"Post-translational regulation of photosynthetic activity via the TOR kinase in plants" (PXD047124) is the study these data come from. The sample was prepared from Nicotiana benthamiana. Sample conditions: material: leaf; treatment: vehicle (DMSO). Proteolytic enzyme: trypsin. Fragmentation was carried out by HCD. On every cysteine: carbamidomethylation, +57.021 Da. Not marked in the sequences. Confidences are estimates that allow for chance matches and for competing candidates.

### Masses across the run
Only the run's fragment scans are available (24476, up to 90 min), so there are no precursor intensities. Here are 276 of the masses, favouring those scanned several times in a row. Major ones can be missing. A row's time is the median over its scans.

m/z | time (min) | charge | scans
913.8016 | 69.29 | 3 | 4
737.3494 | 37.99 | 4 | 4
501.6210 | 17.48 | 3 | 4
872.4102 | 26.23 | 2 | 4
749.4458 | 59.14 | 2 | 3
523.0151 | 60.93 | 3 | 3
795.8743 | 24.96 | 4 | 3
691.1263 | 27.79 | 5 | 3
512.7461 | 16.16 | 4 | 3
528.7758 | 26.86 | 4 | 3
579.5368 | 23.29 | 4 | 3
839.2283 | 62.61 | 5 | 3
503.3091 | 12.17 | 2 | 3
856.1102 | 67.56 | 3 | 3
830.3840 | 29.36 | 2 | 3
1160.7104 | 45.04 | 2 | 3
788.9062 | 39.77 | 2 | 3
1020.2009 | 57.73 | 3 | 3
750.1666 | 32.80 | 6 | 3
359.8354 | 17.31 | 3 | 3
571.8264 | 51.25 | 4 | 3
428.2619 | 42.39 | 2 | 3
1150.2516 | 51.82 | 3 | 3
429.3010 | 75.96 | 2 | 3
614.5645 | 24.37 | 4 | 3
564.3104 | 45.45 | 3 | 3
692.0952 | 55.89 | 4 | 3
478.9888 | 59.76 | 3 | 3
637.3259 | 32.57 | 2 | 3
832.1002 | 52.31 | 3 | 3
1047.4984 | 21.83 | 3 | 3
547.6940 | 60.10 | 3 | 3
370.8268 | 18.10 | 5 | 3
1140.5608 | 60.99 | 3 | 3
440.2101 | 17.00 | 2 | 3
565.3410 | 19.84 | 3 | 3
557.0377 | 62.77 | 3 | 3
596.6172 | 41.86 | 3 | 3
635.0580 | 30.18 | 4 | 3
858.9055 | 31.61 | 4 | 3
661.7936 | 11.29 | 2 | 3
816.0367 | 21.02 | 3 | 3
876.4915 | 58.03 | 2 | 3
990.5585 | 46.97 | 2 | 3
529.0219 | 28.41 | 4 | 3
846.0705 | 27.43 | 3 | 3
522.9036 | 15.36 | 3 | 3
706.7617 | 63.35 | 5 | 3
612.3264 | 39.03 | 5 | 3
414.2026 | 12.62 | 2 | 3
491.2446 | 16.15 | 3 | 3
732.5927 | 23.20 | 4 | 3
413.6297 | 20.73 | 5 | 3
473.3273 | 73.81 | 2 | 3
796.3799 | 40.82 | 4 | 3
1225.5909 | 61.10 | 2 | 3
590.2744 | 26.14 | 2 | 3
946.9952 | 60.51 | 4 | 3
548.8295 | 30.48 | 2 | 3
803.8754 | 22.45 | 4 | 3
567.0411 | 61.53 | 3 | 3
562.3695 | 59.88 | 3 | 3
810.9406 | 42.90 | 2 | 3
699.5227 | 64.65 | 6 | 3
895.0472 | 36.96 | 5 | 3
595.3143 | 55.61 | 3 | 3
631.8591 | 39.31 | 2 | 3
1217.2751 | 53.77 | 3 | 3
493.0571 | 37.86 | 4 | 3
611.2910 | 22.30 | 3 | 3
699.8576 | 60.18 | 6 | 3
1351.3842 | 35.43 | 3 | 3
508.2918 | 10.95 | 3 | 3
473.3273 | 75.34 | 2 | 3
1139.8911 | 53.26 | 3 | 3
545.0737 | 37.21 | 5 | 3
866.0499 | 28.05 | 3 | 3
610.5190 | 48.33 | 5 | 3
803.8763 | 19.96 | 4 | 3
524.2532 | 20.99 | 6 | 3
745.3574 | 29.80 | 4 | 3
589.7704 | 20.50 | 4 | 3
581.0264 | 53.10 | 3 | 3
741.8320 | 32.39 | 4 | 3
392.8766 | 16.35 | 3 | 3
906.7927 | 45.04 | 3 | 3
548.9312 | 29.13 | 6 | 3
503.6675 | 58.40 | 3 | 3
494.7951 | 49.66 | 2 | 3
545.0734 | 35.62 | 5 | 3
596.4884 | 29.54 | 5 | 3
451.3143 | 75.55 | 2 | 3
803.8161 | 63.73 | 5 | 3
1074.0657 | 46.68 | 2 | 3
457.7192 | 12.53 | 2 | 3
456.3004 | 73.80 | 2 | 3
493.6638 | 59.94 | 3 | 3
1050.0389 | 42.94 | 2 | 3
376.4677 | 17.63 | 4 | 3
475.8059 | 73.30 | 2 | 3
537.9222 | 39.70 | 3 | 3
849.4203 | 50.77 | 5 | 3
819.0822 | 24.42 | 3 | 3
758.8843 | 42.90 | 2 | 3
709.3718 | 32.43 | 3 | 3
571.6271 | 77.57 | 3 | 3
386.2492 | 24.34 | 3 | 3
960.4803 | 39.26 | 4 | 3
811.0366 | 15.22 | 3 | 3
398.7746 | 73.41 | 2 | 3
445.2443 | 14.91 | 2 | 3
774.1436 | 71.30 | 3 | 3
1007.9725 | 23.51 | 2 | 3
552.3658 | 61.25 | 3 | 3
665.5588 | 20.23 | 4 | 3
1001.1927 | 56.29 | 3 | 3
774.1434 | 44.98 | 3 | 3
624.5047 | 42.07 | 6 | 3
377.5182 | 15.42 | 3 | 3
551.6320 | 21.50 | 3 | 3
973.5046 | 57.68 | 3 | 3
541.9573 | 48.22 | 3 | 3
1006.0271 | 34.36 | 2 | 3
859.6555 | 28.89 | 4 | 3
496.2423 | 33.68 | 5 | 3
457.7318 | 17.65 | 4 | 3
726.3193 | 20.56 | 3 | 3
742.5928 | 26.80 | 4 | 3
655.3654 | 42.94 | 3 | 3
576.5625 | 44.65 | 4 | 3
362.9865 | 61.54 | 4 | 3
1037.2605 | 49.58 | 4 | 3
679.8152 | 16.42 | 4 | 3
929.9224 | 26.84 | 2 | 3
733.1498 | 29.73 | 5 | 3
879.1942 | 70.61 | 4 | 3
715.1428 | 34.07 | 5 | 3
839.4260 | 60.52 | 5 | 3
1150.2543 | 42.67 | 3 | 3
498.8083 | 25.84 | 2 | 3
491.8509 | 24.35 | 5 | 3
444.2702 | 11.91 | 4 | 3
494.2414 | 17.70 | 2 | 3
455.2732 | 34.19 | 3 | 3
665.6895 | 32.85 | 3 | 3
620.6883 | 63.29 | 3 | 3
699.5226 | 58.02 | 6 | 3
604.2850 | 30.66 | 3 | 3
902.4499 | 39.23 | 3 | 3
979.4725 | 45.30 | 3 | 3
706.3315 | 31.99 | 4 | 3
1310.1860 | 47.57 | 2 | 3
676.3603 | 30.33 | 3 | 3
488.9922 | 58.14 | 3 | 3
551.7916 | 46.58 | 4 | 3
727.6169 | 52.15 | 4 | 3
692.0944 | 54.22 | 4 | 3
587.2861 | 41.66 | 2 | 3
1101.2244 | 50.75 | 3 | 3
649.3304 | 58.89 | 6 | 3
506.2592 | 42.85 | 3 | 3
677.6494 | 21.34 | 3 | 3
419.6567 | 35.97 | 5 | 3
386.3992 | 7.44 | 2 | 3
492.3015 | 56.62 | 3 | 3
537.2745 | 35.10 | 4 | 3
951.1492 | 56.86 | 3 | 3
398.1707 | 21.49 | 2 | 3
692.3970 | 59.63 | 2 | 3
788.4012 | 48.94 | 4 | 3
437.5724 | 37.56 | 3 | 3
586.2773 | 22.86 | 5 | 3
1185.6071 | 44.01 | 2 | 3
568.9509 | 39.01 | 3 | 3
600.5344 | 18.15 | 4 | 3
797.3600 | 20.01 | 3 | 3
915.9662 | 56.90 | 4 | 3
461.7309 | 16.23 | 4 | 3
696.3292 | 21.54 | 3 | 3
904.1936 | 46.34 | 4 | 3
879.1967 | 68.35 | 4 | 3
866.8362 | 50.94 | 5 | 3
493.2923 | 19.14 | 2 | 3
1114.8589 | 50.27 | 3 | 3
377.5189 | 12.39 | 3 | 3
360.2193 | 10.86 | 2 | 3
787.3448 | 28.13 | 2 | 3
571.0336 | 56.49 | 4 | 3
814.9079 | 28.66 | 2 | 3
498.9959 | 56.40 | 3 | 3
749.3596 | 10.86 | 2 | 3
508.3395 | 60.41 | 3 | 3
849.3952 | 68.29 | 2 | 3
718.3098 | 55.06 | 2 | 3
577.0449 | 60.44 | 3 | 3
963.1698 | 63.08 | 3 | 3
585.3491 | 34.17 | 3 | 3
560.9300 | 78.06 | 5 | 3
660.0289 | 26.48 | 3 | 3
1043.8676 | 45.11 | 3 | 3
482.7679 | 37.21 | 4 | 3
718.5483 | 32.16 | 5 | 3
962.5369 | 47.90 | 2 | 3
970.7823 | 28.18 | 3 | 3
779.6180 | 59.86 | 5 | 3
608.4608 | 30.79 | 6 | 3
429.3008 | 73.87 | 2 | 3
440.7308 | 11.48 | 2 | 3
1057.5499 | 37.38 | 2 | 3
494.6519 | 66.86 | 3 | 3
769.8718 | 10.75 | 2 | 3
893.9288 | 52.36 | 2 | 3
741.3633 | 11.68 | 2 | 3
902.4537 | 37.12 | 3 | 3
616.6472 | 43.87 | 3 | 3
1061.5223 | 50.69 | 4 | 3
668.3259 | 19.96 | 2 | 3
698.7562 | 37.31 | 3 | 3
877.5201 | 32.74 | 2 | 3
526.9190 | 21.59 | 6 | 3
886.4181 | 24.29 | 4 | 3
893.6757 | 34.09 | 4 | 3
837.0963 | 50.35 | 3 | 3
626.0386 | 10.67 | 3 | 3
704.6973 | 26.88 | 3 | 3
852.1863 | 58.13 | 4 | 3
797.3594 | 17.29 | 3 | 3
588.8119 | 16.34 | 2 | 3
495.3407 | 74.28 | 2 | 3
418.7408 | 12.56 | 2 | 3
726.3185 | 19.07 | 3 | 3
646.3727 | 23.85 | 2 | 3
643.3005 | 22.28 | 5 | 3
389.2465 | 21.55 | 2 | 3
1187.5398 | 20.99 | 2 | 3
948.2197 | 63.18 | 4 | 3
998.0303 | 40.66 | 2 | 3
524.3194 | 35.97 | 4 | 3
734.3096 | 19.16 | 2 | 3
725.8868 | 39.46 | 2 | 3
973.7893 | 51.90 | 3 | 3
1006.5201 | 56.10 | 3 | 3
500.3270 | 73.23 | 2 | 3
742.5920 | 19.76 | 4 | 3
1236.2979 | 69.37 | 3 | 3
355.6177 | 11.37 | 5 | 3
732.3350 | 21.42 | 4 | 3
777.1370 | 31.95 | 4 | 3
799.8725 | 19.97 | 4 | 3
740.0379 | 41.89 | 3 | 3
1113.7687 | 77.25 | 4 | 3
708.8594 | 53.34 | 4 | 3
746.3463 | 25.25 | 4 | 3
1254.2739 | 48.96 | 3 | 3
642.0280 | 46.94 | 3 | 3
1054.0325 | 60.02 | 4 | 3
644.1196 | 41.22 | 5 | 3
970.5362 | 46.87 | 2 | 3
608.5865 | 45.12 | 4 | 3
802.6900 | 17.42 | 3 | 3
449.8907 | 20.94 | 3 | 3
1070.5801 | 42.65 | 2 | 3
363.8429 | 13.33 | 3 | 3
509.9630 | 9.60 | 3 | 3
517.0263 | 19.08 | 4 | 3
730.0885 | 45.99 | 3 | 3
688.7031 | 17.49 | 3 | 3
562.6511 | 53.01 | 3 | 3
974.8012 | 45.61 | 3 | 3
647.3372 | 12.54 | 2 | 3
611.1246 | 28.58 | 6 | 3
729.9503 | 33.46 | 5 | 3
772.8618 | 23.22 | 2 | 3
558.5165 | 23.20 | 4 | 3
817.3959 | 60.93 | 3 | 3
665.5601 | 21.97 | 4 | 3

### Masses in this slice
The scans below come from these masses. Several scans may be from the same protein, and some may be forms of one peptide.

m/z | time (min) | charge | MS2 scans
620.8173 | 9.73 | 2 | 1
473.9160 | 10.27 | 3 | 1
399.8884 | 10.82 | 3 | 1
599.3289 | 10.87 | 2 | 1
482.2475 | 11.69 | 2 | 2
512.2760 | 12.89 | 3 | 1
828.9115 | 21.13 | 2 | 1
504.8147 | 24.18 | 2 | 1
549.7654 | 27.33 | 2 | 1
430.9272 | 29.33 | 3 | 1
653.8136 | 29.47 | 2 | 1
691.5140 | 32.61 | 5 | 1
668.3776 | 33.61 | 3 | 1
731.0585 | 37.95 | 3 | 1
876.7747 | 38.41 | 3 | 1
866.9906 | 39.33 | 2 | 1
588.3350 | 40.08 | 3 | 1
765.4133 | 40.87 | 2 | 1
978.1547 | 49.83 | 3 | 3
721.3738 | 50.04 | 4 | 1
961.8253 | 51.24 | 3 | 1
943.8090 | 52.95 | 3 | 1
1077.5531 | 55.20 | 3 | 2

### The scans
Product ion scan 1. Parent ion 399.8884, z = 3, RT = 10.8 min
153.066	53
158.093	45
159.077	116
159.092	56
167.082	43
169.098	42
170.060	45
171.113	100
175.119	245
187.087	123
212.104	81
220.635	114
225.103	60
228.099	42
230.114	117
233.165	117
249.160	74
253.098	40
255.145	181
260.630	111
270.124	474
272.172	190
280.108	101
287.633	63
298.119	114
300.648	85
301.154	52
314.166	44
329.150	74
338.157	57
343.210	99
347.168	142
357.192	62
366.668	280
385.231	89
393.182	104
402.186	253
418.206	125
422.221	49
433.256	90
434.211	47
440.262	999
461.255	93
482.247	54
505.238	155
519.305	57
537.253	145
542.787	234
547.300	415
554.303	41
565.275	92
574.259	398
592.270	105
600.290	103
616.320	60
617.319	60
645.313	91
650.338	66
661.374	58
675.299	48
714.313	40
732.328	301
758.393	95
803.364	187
Leading candidate: LYRNPNPAPR - high
Annotated peaks:
mz,ion
440.26,y4
547.30,b4
175.12,y1
542.79,y9^2+
272.17,y2
255.15,y2-NH3
220.64,y4^2+
343.21,y3
758.39,b6
461.26,y8^2+
433.26,b3
249.16,a2
519.31,a4
482.25,internal RNPN
158.09,y1-NH3
314.17,b5-NH3^2+
554.30,y5

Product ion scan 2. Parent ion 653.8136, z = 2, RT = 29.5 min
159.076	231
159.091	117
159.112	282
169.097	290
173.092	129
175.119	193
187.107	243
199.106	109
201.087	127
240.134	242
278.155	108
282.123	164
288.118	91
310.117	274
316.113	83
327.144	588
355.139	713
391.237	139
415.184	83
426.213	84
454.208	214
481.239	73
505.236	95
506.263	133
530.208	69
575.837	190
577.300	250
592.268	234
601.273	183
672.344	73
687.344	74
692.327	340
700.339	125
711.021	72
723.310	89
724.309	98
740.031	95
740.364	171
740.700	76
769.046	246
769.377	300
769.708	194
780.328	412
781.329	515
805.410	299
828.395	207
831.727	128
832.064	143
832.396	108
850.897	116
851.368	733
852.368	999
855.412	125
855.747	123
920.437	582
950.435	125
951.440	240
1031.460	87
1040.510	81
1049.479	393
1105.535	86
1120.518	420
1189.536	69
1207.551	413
Leading candidate: VSAEDLDADLMK - high
Annotated peaks:
mz,ion
920.44,y8
1120.52,y10
1207.55,y11
1049.48,y9
692.33,y6
805.41,y7
169.10,b2-H2O
159.11,a2
577.30,y5
187.11,b2
240.13,b3-H2O
391.24,y3
506.26,y4
278.16,y2
288.12,internal SAE
1031.46,y9-H2O
415.18,internal DLDA
316.11,internal AED
1189.54,y11-H2O

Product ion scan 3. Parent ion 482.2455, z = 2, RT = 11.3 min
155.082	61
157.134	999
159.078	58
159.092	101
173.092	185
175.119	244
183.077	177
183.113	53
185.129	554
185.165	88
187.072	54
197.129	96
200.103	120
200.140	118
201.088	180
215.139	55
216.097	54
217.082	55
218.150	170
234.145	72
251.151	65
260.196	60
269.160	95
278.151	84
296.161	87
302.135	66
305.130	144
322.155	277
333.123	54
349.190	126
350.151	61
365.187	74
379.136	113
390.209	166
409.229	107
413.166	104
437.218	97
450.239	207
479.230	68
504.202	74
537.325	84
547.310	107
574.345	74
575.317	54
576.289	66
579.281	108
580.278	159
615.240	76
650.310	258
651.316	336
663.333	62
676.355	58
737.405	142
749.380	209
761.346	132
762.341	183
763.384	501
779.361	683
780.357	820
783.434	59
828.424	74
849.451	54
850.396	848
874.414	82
Leading candidate: IAEAETMAK - high
Annotated peaks:
mz,ion
157.13,a2
850.40,y8
779.36,y7
185.13,b2
450.24,y4
173.09,internal AE-CO
762.34,y7-NH3
201.09,internal AE
183.08,internal AE-H2O
218.15,y2
761.35,y7-H2O
349.19,y3
200.14,y2-H2O
579.28,y5
296.16,b3-H2O
302.14,internal AET

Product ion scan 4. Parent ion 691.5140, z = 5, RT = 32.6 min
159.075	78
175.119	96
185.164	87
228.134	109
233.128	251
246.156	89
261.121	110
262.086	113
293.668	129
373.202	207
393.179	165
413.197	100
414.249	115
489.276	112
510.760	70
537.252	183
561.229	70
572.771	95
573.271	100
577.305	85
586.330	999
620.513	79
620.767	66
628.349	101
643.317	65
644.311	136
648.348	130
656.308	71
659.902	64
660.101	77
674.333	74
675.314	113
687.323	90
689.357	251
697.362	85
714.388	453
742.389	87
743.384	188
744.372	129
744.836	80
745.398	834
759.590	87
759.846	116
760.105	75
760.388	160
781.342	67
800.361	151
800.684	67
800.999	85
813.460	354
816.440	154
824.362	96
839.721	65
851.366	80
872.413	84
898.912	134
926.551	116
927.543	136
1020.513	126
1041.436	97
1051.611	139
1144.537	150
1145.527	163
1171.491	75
Leading candidate: SAPYSSGPVHAPDSTWDHNM(ox)FAEHAPAYPAAR - fairly high
Annotated peaks:
mz,ion
745.40,y7
373.20,y7^2+
816.44,y8
648.35,y6
414.25,y4
228.13,a3
175.12,y1
824.36,y22^3+
246.16,y2
577.31,y5
159.08,b2
660.10,y30^5+ 13C
800.68,y21^3+
659.90,y30^5+

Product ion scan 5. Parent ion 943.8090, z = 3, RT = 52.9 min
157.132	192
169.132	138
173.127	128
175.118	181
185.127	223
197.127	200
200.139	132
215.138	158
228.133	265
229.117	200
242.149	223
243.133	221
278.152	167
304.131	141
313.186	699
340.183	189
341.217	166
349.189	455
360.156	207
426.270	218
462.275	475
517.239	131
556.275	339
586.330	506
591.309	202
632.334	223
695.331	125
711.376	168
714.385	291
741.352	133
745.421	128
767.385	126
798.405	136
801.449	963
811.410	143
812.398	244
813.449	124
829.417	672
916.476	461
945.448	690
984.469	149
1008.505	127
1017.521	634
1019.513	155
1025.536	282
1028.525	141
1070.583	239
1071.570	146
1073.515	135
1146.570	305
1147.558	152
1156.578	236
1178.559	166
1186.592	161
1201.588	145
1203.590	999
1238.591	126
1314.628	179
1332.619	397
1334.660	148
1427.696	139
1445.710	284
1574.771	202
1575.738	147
Leading candidate: ALQISMNAPVMVELEGETDPLEIAMK - high
Annotated peaks:
mz,ion
1203.59,y11
801.45,y7
313.19,b3
829.42,b8
1017.52,y9
462.28,y4
916.48,y8
349.19,y3
1332.62,y12
556.28,internal PVMVE
1146.57,y10
1445.71,y13
1025.54,b10
812.40,b8-NH3
1156.58,b11
242.15,internal LQ
185.13,b2
243.13,internal EL
426.27,b4
360.16,internal MVE
591.31,y5
1574.77,y14
229.12,internal VE
197.13,internal PV
157.13,a2
340.18,internal PLE
1314.63,y12-H2O
278.15,y2
215.14,internal EL-CO
811.41,b8-H2O
1427.70,y13-H2O
169.13,internal PV-CO
741.35,b7-NH3
1008.51,b10-NH3

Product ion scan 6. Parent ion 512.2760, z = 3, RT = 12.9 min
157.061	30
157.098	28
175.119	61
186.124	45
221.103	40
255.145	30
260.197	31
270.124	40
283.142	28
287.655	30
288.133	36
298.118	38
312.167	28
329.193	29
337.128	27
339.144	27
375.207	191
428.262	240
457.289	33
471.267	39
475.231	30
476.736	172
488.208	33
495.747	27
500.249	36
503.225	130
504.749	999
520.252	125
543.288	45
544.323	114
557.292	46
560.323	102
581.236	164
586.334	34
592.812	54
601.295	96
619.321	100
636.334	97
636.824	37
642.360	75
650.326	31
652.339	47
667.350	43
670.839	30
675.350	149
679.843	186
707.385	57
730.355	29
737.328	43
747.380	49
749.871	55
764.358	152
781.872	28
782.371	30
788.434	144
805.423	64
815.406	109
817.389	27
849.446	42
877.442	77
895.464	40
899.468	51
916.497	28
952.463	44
Leading candidate: KYNNVQLDGKPMK - fairly high
Annotated peaks:
mz,ion
375.21,y3
675.35,y6
788.43,y7
503.23,b4-NH3
520.25,b4
560.32,y5
619.32,b5
899.47,y8-NH3
747.38,b6
730.36,b6-NH3
916.50,y8

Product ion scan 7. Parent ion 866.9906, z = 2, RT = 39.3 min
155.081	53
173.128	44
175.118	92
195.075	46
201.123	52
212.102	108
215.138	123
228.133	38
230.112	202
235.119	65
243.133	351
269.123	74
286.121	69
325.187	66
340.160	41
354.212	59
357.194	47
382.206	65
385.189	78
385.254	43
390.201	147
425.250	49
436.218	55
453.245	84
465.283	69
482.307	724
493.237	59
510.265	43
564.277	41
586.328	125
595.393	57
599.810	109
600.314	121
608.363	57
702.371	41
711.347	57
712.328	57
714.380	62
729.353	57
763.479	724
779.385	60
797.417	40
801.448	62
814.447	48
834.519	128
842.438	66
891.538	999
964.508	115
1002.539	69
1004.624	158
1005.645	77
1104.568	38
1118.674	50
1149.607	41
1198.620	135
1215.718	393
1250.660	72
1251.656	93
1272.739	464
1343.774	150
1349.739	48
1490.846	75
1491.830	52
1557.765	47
Leading candidate: IEFAGPNIGAPALPPIR - high
Annotated peaks:
mz,ion
891.54,y9
482.31,y4
763.48,y7
1272.74,y13
1215.72,y12
243.13,b2
1004.62,y10
1343.77,y14
390.20,b3
834.52,y8
215.14,a2
212.10,internal PN
175.12,y1
453.25,internal PNIGA
1490.85,y15
269.12,internal GPN
465.28,y4-NH3
325.19,internal PNI
842.44,b8
382.21,internal GPNI
801.45,y16-H2O^2+
711.35,b7-H2O
729.35,b7
608.36,y12^2+
595.39,y5
712.33,b7-NH3
155.08,internal GP
1118.67,y11
814.45,a8
385.25,y3
340.16,internal AGPN
228.13,internal NI

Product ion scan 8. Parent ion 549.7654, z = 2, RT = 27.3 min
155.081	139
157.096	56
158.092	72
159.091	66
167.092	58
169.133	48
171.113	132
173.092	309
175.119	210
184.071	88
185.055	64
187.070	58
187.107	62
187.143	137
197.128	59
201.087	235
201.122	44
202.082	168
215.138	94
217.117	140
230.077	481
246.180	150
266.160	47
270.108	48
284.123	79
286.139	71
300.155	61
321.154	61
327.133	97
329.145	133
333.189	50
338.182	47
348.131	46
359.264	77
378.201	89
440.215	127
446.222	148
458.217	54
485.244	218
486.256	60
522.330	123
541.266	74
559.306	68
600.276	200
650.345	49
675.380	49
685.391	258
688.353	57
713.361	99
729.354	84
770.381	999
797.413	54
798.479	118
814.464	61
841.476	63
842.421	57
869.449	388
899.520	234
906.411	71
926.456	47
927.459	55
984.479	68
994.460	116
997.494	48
Leading candidate: NDVGLDFYR - high
Annotated peaks:
mz,ion
770.38,y6
230.08,b2
869.45,y7
485.24,y3
175.12,y1
600.28,y4
202.08,a2
329.15,b3
713.36,y5
158.09,y1-NH3
286.14,internal GLD
984.48,y8
321.15,y2-NH3
157.10,internal VG
338.18,y2
Likely interfering peptide: VAEFFDAAVK [z=2] - b2 171.11, y2 246.18, b3 300.16, y6 650.35, y7 797.41, y8 926.46, y9 997.49

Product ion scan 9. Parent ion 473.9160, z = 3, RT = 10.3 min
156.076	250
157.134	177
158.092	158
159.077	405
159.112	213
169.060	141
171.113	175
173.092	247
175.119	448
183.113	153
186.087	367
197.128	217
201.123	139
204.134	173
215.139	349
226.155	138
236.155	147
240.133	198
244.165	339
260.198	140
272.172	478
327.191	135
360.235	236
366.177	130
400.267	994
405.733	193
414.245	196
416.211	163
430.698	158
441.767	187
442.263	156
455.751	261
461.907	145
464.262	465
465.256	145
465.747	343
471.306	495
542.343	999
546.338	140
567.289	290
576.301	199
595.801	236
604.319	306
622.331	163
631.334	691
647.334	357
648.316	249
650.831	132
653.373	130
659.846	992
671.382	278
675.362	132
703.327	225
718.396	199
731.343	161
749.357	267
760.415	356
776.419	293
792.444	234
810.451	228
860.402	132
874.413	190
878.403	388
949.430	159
Leading candidate: TGFREGTEAAPRK - high
Annotated peaks:
mz,ion
542.34,y5
400.27,y3
659.85,y12^2+
631.33,y11^2+
471.31,y4
159.08,b2
878.40,b8
671.38,y6
749.36,b7
648.32,b6
240.13,internal AAP
622.33,y11-H2O^2+
731.34,b7-H2O
949.43,b9
430.70,b8-H2O^2+
236.16,y4^2+
327.19,y6-H2O^2+
650.83,y12-H2O^2+
860.40,b8-H2O
653.37,y6-H2O
366.18,b7-H2O^2+

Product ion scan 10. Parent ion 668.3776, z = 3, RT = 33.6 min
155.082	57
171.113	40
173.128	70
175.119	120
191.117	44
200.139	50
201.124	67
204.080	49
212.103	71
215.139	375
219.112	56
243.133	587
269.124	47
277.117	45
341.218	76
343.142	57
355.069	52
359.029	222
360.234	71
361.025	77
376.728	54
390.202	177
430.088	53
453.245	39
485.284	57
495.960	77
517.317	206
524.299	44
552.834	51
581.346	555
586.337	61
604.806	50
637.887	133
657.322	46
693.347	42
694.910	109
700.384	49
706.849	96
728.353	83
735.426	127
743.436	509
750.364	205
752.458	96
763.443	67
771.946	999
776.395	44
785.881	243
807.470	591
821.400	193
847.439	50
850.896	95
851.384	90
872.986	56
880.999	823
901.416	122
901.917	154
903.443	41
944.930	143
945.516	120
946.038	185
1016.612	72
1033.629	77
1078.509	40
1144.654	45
Compared with scan 7, this peptide measures about 270.14 Da heavier. Recurring here: scan 7's b2, b3 and y1. Moved by the same mass, divided by the ion's charge: scan 7's y4 to 752.46 (y6 here), y7 to 1033.63 (y9 here), y12^2+ to 743.44 (y14^2+ here).
Leading candidate: IEFAGPNIGAPALPPIRNR - high
Annotated peaks:
mz,ion
771.95,y15^2+
881.00,y17^2+
807.47,y16^2+
243.13,b2
581.35,y11^2+
743.44,y14^2+
215.14,a2
517.32,y9^2+
390.20,b3
637.89,y12^2+
735.43,y6-NH3
945.52,y18^2+
175.12,y1
694.91,y13^2+
752.46,y6
1033.63,y9
212.10,internal PN
155.08,internal GP
219.11,internal FA
376.73,y6^2+
552.83,y10^2+
269.12,internal GPN
277.12,internal EF
1144.65,y11-NH3
191.12,internal FA-CO
171.11,internal IG
453.25,internal PNIGA

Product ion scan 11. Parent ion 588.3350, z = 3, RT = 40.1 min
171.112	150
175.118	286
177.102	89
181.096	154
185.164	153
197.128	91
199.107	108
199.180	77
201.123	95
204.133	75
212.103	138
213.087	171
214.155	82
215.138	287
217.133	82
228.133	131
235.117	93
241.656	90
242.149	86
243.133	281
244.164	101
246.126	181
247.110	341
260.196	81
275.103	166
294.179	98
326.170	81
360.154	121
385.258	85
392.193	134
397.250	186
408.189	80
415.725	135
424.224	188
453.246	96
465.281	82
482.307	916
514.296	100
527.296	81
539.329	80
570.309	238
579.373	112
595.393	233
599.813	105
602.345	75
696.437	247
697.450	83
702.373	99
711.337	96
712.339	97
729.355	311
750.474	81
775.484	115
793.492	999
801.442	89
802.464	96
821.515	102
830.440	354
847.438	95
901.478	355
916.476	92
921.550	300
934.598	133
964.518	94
Leading candidate: IEFAGPNIGAPTLPPLR - high
Annotated peaks:
mz,ion
793.49,y7
482.31,y4
729.36,b7
921.55,y9
215.14,a2
175.12,y1
243.13,b2
696.44,y6
595.39,y5
397.25,y7^2+
181.10,internal PT-H2O
171.11,internal IG
212.10,internal PN
228.13,internal NI
775.48,y7-H2O
199.11,internal PT
712.34,b7-NH3
453.25,internal PNIGA
711.34,b7-H2O
241.66,y4^2+
242.15,internal IGA
385.26,y3
465.28,y4-NH3

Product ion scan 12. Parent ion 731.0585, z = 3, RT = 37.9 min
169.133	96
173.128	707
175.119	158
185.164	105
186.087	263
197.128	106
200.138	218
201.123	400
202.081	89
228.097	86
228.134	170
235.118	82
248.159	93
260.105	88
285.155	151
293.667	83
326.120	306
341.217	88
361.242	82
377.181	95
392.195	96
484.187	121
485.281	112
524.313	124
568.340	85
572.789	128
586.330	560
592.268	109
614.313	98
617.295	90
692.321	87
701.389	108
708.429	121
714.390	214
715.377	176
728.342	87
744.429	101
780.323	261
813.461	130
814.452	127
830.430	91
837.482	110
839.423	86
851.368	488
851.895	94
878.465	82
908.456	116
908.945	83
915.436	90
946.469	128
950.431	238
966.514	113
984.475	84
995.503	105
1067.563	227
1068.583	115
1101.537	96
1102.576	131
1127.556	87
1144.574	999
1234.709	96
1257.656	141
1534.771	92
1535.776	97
Leading candidate: TVVSGLVNYIPLEEMQNRK at M+1 - low
Annotated peaks:
mz,ion
1144.57,y9
173.13,a2
201.12,b2
1257.66,y10
572.79,y9^2+
1535.78,y12 13C
377.18,internal VNY
1534.77,y12
1127.56,y9-NH3

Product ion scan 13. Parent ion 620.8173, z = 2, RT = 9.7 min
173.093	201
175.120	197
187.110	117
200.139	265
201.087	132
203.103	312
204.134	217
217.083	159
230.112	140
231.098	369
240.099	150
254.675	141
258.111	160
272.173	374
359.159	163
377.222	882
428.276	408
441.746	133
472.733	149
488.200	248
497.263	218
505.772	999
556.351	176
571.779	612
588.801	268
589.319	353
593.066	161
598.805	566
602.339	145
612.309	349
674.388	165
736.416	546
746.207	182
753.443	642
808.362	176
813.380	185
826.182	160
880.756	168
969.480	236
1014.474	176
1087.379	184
Leading candidate: TEQEPVERPR - high
Annotated peaks:
mz,ion
505.77,y8^2+
377.22,y6^2+
753.44,y6
736.42,y6-NH3
428.28,y3
272.17,y2
231.10,b2
612.31,prec-NH3^2+
203.10,a2
488.20,b4
969.48,b8
497.26,y8-NH3^2+
175.12,y1
359.16,b3
258.11,internal EQ
240.10,internal EQ-H2O
441.75,y7^2+

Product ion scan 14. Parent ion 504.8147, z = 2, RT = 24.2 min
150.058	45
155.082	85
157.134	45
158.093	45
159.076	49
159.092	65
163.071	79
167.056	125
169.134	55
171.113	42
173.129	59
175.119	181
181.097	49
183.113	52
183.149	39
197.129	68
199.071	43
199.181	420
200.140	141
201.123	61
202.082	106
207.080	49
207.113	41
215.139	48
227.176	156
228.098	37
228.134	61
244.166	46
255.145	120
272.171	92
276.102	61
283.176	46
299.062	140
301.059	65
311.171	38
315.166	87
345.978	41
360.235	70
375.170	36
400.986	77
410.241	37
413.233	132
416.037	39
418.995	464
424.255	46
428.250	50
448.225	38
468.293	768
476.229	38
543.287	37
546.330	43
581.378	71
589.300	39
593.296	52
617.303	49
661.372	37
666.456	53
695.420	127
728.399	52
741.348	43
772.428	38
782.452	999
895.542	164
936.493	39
Leading candidate: ILSNIPVPR - high
Annotated peaks:
mz,ion
782.45,y7
468.29,y4
199.18,a2
175.12,y1
895.54,y8
227.18,b2
200.14,internal NI-CO
695.42,y6
255.15,y2-NH3
202.08,internal SN
272.17,y2
315.17,internal LSN
581.38,y5
197.13,internal PV
201.12,internal LS
228.13,internal NI
173.13,internal LS-CO
169.13,internal PV-CO
183.11,internal LS-H2O
428.25,b4
424.26,internal NIPV
158.09,y1-NH3
410.24,b4-H2O

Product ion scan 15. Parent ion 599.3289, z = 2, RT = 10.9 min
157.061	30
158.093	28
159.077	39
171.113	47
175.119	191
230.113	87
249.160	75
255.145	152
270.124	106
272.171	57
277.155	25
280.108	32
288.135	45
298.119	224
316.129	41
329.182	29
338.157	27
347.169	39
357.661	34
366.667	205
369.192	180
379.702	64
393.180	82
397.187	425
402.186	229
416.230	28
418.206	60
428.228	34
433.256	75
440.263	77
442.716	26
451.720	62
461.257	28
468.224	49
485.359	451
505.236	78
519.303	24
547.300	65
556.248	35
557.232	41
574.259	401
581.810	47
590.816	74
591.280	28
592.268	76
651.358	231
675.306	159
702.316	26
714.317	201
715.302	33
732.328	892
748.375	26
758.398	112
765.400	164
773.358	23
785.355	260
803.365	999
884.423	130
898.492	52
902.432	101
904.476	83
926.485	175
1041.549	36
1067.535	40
The same neutral mass as scan 1, at another charge and at about the same time. Shared peaks include that scan's b3, b4, b6, y1, y2, y4 and y8^2+.
Leading candidate: LYRNPNPAPR - high
Annotated peaks:
mz,ion
651.36,y6
175.12,y1
926.49,b8
765.40,y7
255.15,y2-NH3
758.40,b6
904.48,y8-NH3
440.26,y4
433.26,b3
249.16,a2
590.82,prec-NH3^2+
547.30,b4
379.70,b6^2+
272.17,y2
898.49,a8
1067.54,y9-NH3
428.23,b7^2+
158.09,y1-NH3
416.23,b3-NH3
461.26,y8^2+
748.38,y7-NH3
277.16,b2
519.30,a4

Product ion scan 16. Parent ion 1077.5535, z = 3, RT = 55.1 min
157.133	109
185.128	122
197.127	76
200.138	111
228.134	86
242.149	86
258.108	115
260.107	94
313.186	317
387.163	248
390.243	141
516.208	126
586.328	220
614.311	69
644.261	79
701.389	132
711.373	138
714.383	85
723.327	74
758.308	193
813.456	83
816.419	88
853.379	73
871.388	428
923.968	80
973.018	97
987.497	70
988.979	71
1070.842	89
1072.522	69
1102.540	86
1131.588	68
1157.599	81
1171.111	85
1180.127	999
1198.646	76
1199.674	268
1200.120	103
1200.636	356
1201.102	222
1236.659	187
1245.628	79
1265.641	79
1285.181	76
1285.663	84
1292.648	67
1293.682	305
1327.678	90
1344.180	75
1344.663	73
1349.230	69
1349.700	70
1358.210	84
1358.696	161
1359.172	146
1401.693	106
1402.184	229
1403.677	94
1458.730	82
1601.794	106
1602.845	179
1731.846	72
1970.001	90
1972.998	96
Leading candidate: ALQISMNAPVMVELEGETDPLEIAMKELR at M+3 - medium
Annotated peaks:
mz,ion
313.19,b3
1199.67,y10
1402.18,y25^2+ 13C
185.13,b2
157.13,a2
1401.69,y25^2+
1601.79,y14
1200.12,y21^2+
1973.00,y17
1292.65,y23^2+

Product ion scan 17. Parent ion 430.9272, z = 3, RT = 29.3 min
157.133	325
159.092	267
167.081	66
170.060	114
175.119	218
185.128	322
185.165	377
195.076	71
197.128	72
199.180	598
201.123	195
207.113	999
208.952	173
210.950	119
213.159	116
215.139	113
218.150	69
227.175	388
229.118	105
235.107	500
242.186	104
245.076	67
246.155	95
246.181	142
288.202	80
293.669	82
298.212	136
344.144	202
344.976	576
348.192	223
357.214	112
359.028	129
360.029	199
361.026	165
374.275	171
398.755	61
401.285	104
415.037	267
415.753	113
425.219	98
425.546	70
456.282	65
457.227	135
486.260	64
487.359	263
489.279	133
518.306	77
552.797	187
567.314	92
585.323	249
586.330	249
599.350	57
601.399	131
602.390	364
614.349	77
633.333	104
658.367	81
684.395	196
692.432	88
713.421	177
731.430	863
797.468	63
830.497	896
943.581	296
Leading candidate: YALLVEDLKVK - high
Annotated peaks:
mz,ion
207.11,a2
830.50,y7
731.43,y6
235.11,b2
602.39,y5
943.58,y8
487.36,y4
348.19,b3
344.14,internal VED
713.42,y6-H2O
374.28,y3
246.18,y2
298.21,internal ALL
457.23,internal LVED
415.75,y7^2+
357.21,y6-H2O^2+
456.28,internal DLKV

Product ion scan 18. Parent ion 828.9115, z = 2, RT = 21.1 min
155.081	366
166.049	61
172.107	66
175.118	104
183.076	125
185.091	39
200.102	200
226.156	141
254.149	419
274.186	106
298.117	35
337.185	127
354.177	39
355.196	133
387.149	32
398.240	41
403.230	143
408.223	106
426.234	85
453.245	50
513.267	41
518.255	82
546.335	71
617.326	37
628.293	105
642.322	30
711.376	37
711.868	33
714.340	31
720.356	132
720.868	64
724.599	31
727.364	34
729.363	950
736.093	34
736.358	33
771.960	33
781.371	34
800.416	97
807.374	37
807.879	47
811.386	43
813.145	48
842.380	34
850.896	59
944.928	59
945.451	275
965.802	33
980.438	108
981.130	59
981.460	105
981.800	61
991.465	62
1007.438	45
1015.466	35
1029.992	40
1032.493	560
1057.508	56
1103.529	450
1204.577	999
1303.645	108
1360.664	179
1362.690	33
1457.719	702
Leading candidate: AQPGVTASDVNVDEVR - high
Annotated peaks:
mz,ion
1204.58,y11
729.36,y14^2+
1457.72,y14
1032.49,y9
1103.53,y10
254.15,internal PGV
155.08,internal PG
200.10,b2
1360.66,y13
403.23,y3
355.20,internal PGVT
720.36,y14-H2O^2+
183.08,b2-NH3
1303.65,y12
274.19,y2
175.12,y1
426.23,internal PGVTA
518.26,y4
172.11,a2
453.25,b5
513.27,internal PGVTAS
354.18,b4
617.33,y5
1015.47,y9-NH3
714.34,y6-NH3

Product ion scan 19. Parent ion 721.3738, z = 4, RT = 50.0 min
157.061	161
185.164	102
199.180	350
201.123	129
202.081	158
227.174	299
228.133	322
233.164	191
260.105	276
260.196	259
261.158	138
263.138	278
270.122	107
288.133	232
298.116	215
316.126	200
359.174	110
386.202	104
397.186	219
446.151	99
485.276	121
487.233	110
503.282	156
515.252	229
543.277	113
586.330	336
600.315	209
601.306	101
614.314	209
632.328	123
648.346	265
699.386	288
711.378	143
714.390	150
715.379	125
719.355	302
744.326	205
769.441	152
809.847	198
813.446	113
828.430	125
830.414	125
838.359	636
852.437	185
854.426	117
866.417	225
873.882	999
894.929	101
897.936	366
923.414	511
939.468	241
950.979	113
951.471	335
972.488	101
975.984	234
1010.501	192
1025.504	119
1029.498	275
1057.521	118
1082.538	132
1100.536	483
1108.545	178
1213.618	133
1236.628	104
Leading candidate: LLISNLDYGVSNEDIKELFSEAGDIK - fairly high
Annotated peaks:
mz,ion
897.94,y16^2+
199.18,a2
719.36,y7
227.17,b2
260.20,y2
975.98,y18^2+
866.42,y8
614.31,y6-H2O
1108.55,y10
503.28,y5
769.44,b7
632.33,y6
485.28,y5-H2O
1057.52,y19^2+
854.43,y15^2+
1236.63,y11
972.49,b9-NH3
446.15,internal SNED

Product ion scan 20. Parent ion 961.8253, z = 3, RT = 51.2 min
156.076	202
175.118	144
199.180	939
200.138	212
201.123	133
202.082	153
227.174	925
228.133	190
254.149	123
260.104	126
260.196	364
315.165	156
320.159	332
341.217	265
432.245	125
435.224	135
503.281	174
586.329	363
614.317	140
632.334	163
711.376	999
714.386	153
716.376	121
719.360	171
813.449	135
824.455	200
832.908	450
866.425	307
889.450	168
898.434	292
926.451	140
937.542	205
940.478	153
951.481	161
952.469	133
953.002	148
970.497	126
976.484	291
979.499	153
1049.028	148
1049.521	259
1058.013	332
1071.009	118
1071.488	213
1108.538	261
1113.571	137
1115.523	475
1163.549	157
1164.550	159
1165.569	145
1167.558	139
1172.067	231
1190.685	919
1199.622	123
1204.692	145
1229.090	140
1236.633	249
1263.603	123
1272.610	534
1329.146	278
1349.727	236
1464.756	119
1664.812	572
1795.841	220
Compared with scan 19, this peptide measures about 0.99 Da heavier. Shared peaks include scan 19's b2, y2, y5, y6, y7, y8, y10 and y11. Shifted by that mass, divided by the ion's charge: scan 19's y16^2+ to 898.43, y18^2+ to 976.48, y19^2+ to 1058.01.
Leading candidate: LLISNLDYGVSN(deam)EDIKELFSEAGDIK - fairly high
Annotated peaks:
mz,ion
199.18,a2
227.17,b2
1272.61,y23^2+
1115.52,y20^2+
260.20,y2
320.16,internal YGV
1058.01,y19^2+
866.43,y8
898.43,y16^2+
976.48,y18^2+
1329.15,y24^2+
1108.54,y10
1236.63,y11
1349.73,y12
1172.07,y21^2+
1795.84,y16
200.14,internal NL-CO
228.13,internal NL
503.28,y5
719.36,y7
632.33,y6
1163.55,y21-NH3^2+
315.17,internal ISN
979.50,y9
202.08,internal SN
1229.09,y22^2+
614.32,y6-H2O
201.12,internal IS
432.25,y4
1263.60,y23-H2O^2+
1464.76,y13

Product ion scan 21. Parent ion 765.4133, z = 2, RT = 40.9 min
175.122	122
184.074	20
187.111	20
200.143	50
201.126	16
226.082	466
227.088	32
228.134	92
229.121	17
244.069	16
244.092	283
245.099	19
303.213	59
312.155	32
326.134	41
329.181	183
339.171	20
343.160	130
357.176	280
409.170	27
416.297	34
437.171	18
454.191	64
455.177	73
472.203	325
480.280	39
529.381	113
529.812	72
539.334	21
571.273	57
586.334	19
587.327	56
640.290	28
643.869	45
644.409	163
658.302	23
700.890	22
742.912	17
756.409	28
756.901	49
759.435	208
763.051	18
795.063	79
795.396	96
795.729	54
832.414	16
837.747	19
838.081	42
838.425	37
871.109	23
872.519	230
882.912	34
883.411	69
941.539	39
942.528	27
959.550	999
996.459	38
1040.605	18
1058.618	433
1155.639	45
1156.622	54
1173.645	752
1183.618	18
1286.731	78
Leading candidate: (ac)-SNLDVSLDDLIKR - high
Annotated peaks:
mz,ion
959.55,y8
1173.65,y10
226.08,b2-H2O
1058.62,y9
472.20,b4
244.09,b2
357.18,b3
872.52,y7
759.44,y6
329.18,a3
644.41,y5
343.16,internal NLD
529.38,y4
228.13,internal NL
1286.73,y11
455.18,b4-NH3
529.81,y9^2+
454.19,b4-H2O
303.21,y2
571.27,b5
587.33,y10^2+
1156.62,y10-NH3
756.90,prec-NH3^2+
643.87,y11^2+
1155.64,y10-H2O
480.28,y8^2+
941.54,y8-H2O
416.30,y3
640.29,b6-H2O
756.41,prec-H2O^2+
942.53,y8-NH3
658.30,b6
700.89,y12^2+
1040.61,y9-H2O

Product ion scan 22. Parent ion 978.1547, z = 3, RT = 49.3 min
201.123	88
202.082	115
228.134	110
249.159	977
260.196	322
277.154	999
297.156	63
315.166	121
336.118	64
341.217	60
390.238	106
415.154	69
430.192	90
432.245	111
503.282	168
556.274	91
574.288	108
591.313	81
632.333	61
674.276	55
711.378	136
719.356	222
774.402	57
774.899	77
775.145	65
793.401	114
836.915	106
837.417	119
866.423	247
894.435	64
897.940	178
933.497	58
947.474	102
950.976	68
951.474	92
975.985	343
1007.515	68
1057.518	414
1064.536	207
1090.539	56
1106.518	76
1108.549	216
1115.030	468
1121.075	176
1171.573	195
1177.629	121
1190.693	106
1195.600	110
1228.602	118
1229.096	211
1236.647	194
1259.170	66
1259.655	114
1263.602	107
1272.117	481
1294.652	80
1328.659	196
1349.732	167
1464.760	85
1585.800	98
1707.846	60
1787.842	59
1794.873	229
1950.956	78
Leading candidate: LYISNLDYGVSNEDIKELFSEAGDLK - high
Annotated peaks:
mz,ion
277.15,b2
249.16,a2
1272.12,y23^2+
1115.03,y20^2+
1057.52,y19^2+
975.99,y18^2+
260.20,y2
866.42,y8
1794.87,y16
719.36,y7
1108.55,y10
1229.10,y22^2+ 13C
1328.66,y24^2+
1171.57,y21^2+
1236.65,y11
897.94,y16^2+
503.28,y5
1349.73,y12
315.17,internal ISN
1228.60,y22^2+
202.08,internal SN
432.25,y4
228.13,internal NL
574.29,b5-NH3
1263.60,y23-NH3^2+
390.24,b3
947.47,y17^2+
430.19,internal SNLD
201.12,internal IS
1464.76,y13
591.31,b5
1950.96,y18
1106.52,y20-NH3^2+
336.12,internal DYG
297.16,internal ISN-H2O
1707.85,y15
1090.54,y10-H2O
Likely interfering peptide: NGNEYLINLIDSPGHVDFSSEVTAALR [z=3] - b4 415.15, y9 933.50, y11 1195.60, y15 1585.80

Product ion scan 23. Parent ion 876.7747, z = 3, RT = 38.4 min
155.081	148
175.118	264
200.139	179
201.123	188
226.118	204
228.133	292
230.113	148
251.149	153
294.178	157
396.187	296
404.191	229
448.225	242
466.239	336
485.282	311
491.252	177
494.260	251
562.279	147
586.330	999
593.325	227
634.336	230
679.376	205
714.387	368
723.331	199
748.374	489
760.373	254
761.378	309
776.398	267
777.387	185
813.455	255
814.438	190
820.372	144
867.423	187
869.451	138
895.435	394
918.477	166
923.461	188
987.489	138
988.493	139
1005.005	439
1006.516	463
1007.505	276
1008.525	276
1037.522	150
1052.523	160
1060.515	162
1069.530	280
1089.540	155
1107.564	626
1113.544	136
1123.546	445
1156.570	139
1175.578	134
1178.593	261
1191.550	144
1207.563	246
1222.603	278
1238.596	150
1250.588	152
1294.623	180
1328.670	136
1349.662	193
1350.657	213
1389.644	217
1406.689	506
Leading candidate: LHGGTPANFLDVGGNATEGQVVEAFK - high
Annotated peaks:
mz,ion
1107.56,y10
1406.69,y14
748.37,b8
1006.52,y9
1123.55,b11
895.44,b9
466.24,b5
761.38,b16^2+
228.13,internal QV
1222.60,b12
1008.53,b10
1178.59,y11
494.26,y4
448.23,b9^2+
634.34,b7
593.33,y5
1389.64,y14-NH3
1350.66,y13 13C
1349.66,y13
867.42,y17^2+
200.14,internal QV-CO
294.18,y2
1089.54,y10-H2O
251.15,b2
562.28,b11^2+
988.49,y9-H2O

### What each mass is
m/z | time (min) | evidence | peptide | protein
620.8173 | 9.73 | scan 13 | TEQEPVERPR | DNA-directed RNA polymerases II and V subunit 6B-like (A0A1U7V586)
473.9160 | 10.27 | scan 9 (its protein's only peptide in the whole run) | TGFREGTEAAPRK | Ribosomal protein L37 (A0A1U7X657) (rests on one peptide)
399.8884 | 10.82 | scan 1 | LYRNPNPAPR | THO complex subunit 4A (A0A1S4AE25)
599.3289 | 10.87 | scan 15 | LYRNPNPAPR | THO complex subunit 4A (A0A1S4AE25)
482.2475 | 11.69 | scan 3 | IAEAETMAK | sulfate adenylyltransferase (A0A1U7VIE0)
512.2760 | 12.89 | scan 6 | KYNNVQLDGKPMK | THO complex subunit 4A (A0A1S4AE25)
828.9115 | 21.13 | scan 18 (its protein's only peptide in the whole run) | AQPGVTASDVNVDEVR | Uncharacterized protein LOC104218509 (A0A1U7VGW7) (rests on one peptide)
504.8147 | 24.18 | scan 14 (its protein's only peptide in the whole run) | ILSNIPVPR | ribose-phosphate diphosphokinase (A0A1U7VZP4) (rests on one peptide)
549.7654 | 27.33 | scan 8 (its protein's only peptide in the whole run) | NDVGLDFYR | DEAD-box ATP-dependent RNA helicase 42 isoform X1 (A0A1U7VIP1) (rests on one peptide)
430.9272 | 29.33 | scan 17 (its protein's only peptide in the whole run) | YALLVEDLKVK | Glutaredoxin-dependent peroxiredoxin (A0A1U7YW03) (rests on one peptide)
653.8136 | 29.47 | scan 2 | VSAEDLDADLMK | aly
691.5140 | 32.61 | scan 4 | SAPYSSGPVHAPDSTWDHNM(ox)FAEHAPAYPAAR | a variant or close relative of THO complex subunit 4A (A0A1S4AE25)
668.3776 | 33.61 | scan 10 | IEFAGPNIGAPALPPIRNR | THO complex subunit 4A (A0A1S4AE25)
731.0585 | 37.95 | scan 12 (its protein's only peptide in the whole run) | TVVSGLVNYIPLEEMQNRK at M+1 (uncertain) | methionine--tRNA ligase (A0A1U7WZ83), if the peptide is right (rests on one peptide)
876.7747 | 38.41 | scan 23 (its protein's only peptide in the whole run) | LHGGTPANFLDVGGNATEGQVVEAFK | Succinate--CoA ligase [ADP-forming] subunit beta, mitochondrial (A0A1U7XVX2) (rests on one peptide)
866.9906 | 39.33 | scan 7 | IEFAGPNIGAPALPPIR | THO complex subunit 4A (A0A1S4AE25)
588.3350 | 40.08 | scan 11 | IEFAGPNIGAPTLPPLR | a variant or close relative of THO complex subunit 4A (A0A1S4AE25)
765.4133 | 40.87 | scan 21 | (ac)-SNLDVSLDDLIKR | THO complex subunit 4A (A0A1S4AE25)
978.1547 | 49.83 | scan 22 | LYISNLDYGVSNEDIKELFSEAGDLK | aly
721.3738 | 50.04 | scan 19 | LLISNLDYGVSNEDIKELFSEAGDIK | THO complex subunit 4A (A0A1S4AE25)
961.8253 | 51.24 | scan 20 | LLISNLDYGVSN(deam)EDIKELFSEAGDIK | THO complex subunit 4A (A0A1S4AE25)
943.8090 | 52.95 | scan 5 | ALQISMNAPVMVELEGETDPLEIAMK | DNA-directed RNA polymerases II and V subunit 6B-like (A0A1U7V586)
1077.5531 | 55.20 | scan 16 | ALQISMNAPVMVELEGETDPLEIAMKELR at M+3 (uncertain) | DNA-directed RNA polymerases II and V subunit 6B-like (A0A1U7V586), if the peptide is right

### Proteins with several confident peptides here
- Scans 1, 4, 6, 7, 10, 11, 15, 19, 20 and 21: 8 peptides of THO complex subunit 4A (LOC107796602, A0A1S4AE25, Nicotiana tabacum) or of its close relatives.
- Scans 2 and 22: 2 peptides of ALY protein (aly, Q68VB5, Nicotiana benthamiana). These scans cover residues 95-120 and 232-243 of its 252 residues.
- Scans 5 and 13: 2 peptides of DNA-directed RNA polymerases II and V subunit 6B-like (LOC104215280, A0A1U7V586, Nicotiana sylvestris). These scans cover residues 49-58 and 77-102 of its 143 residues. Scan 16 may belong here too.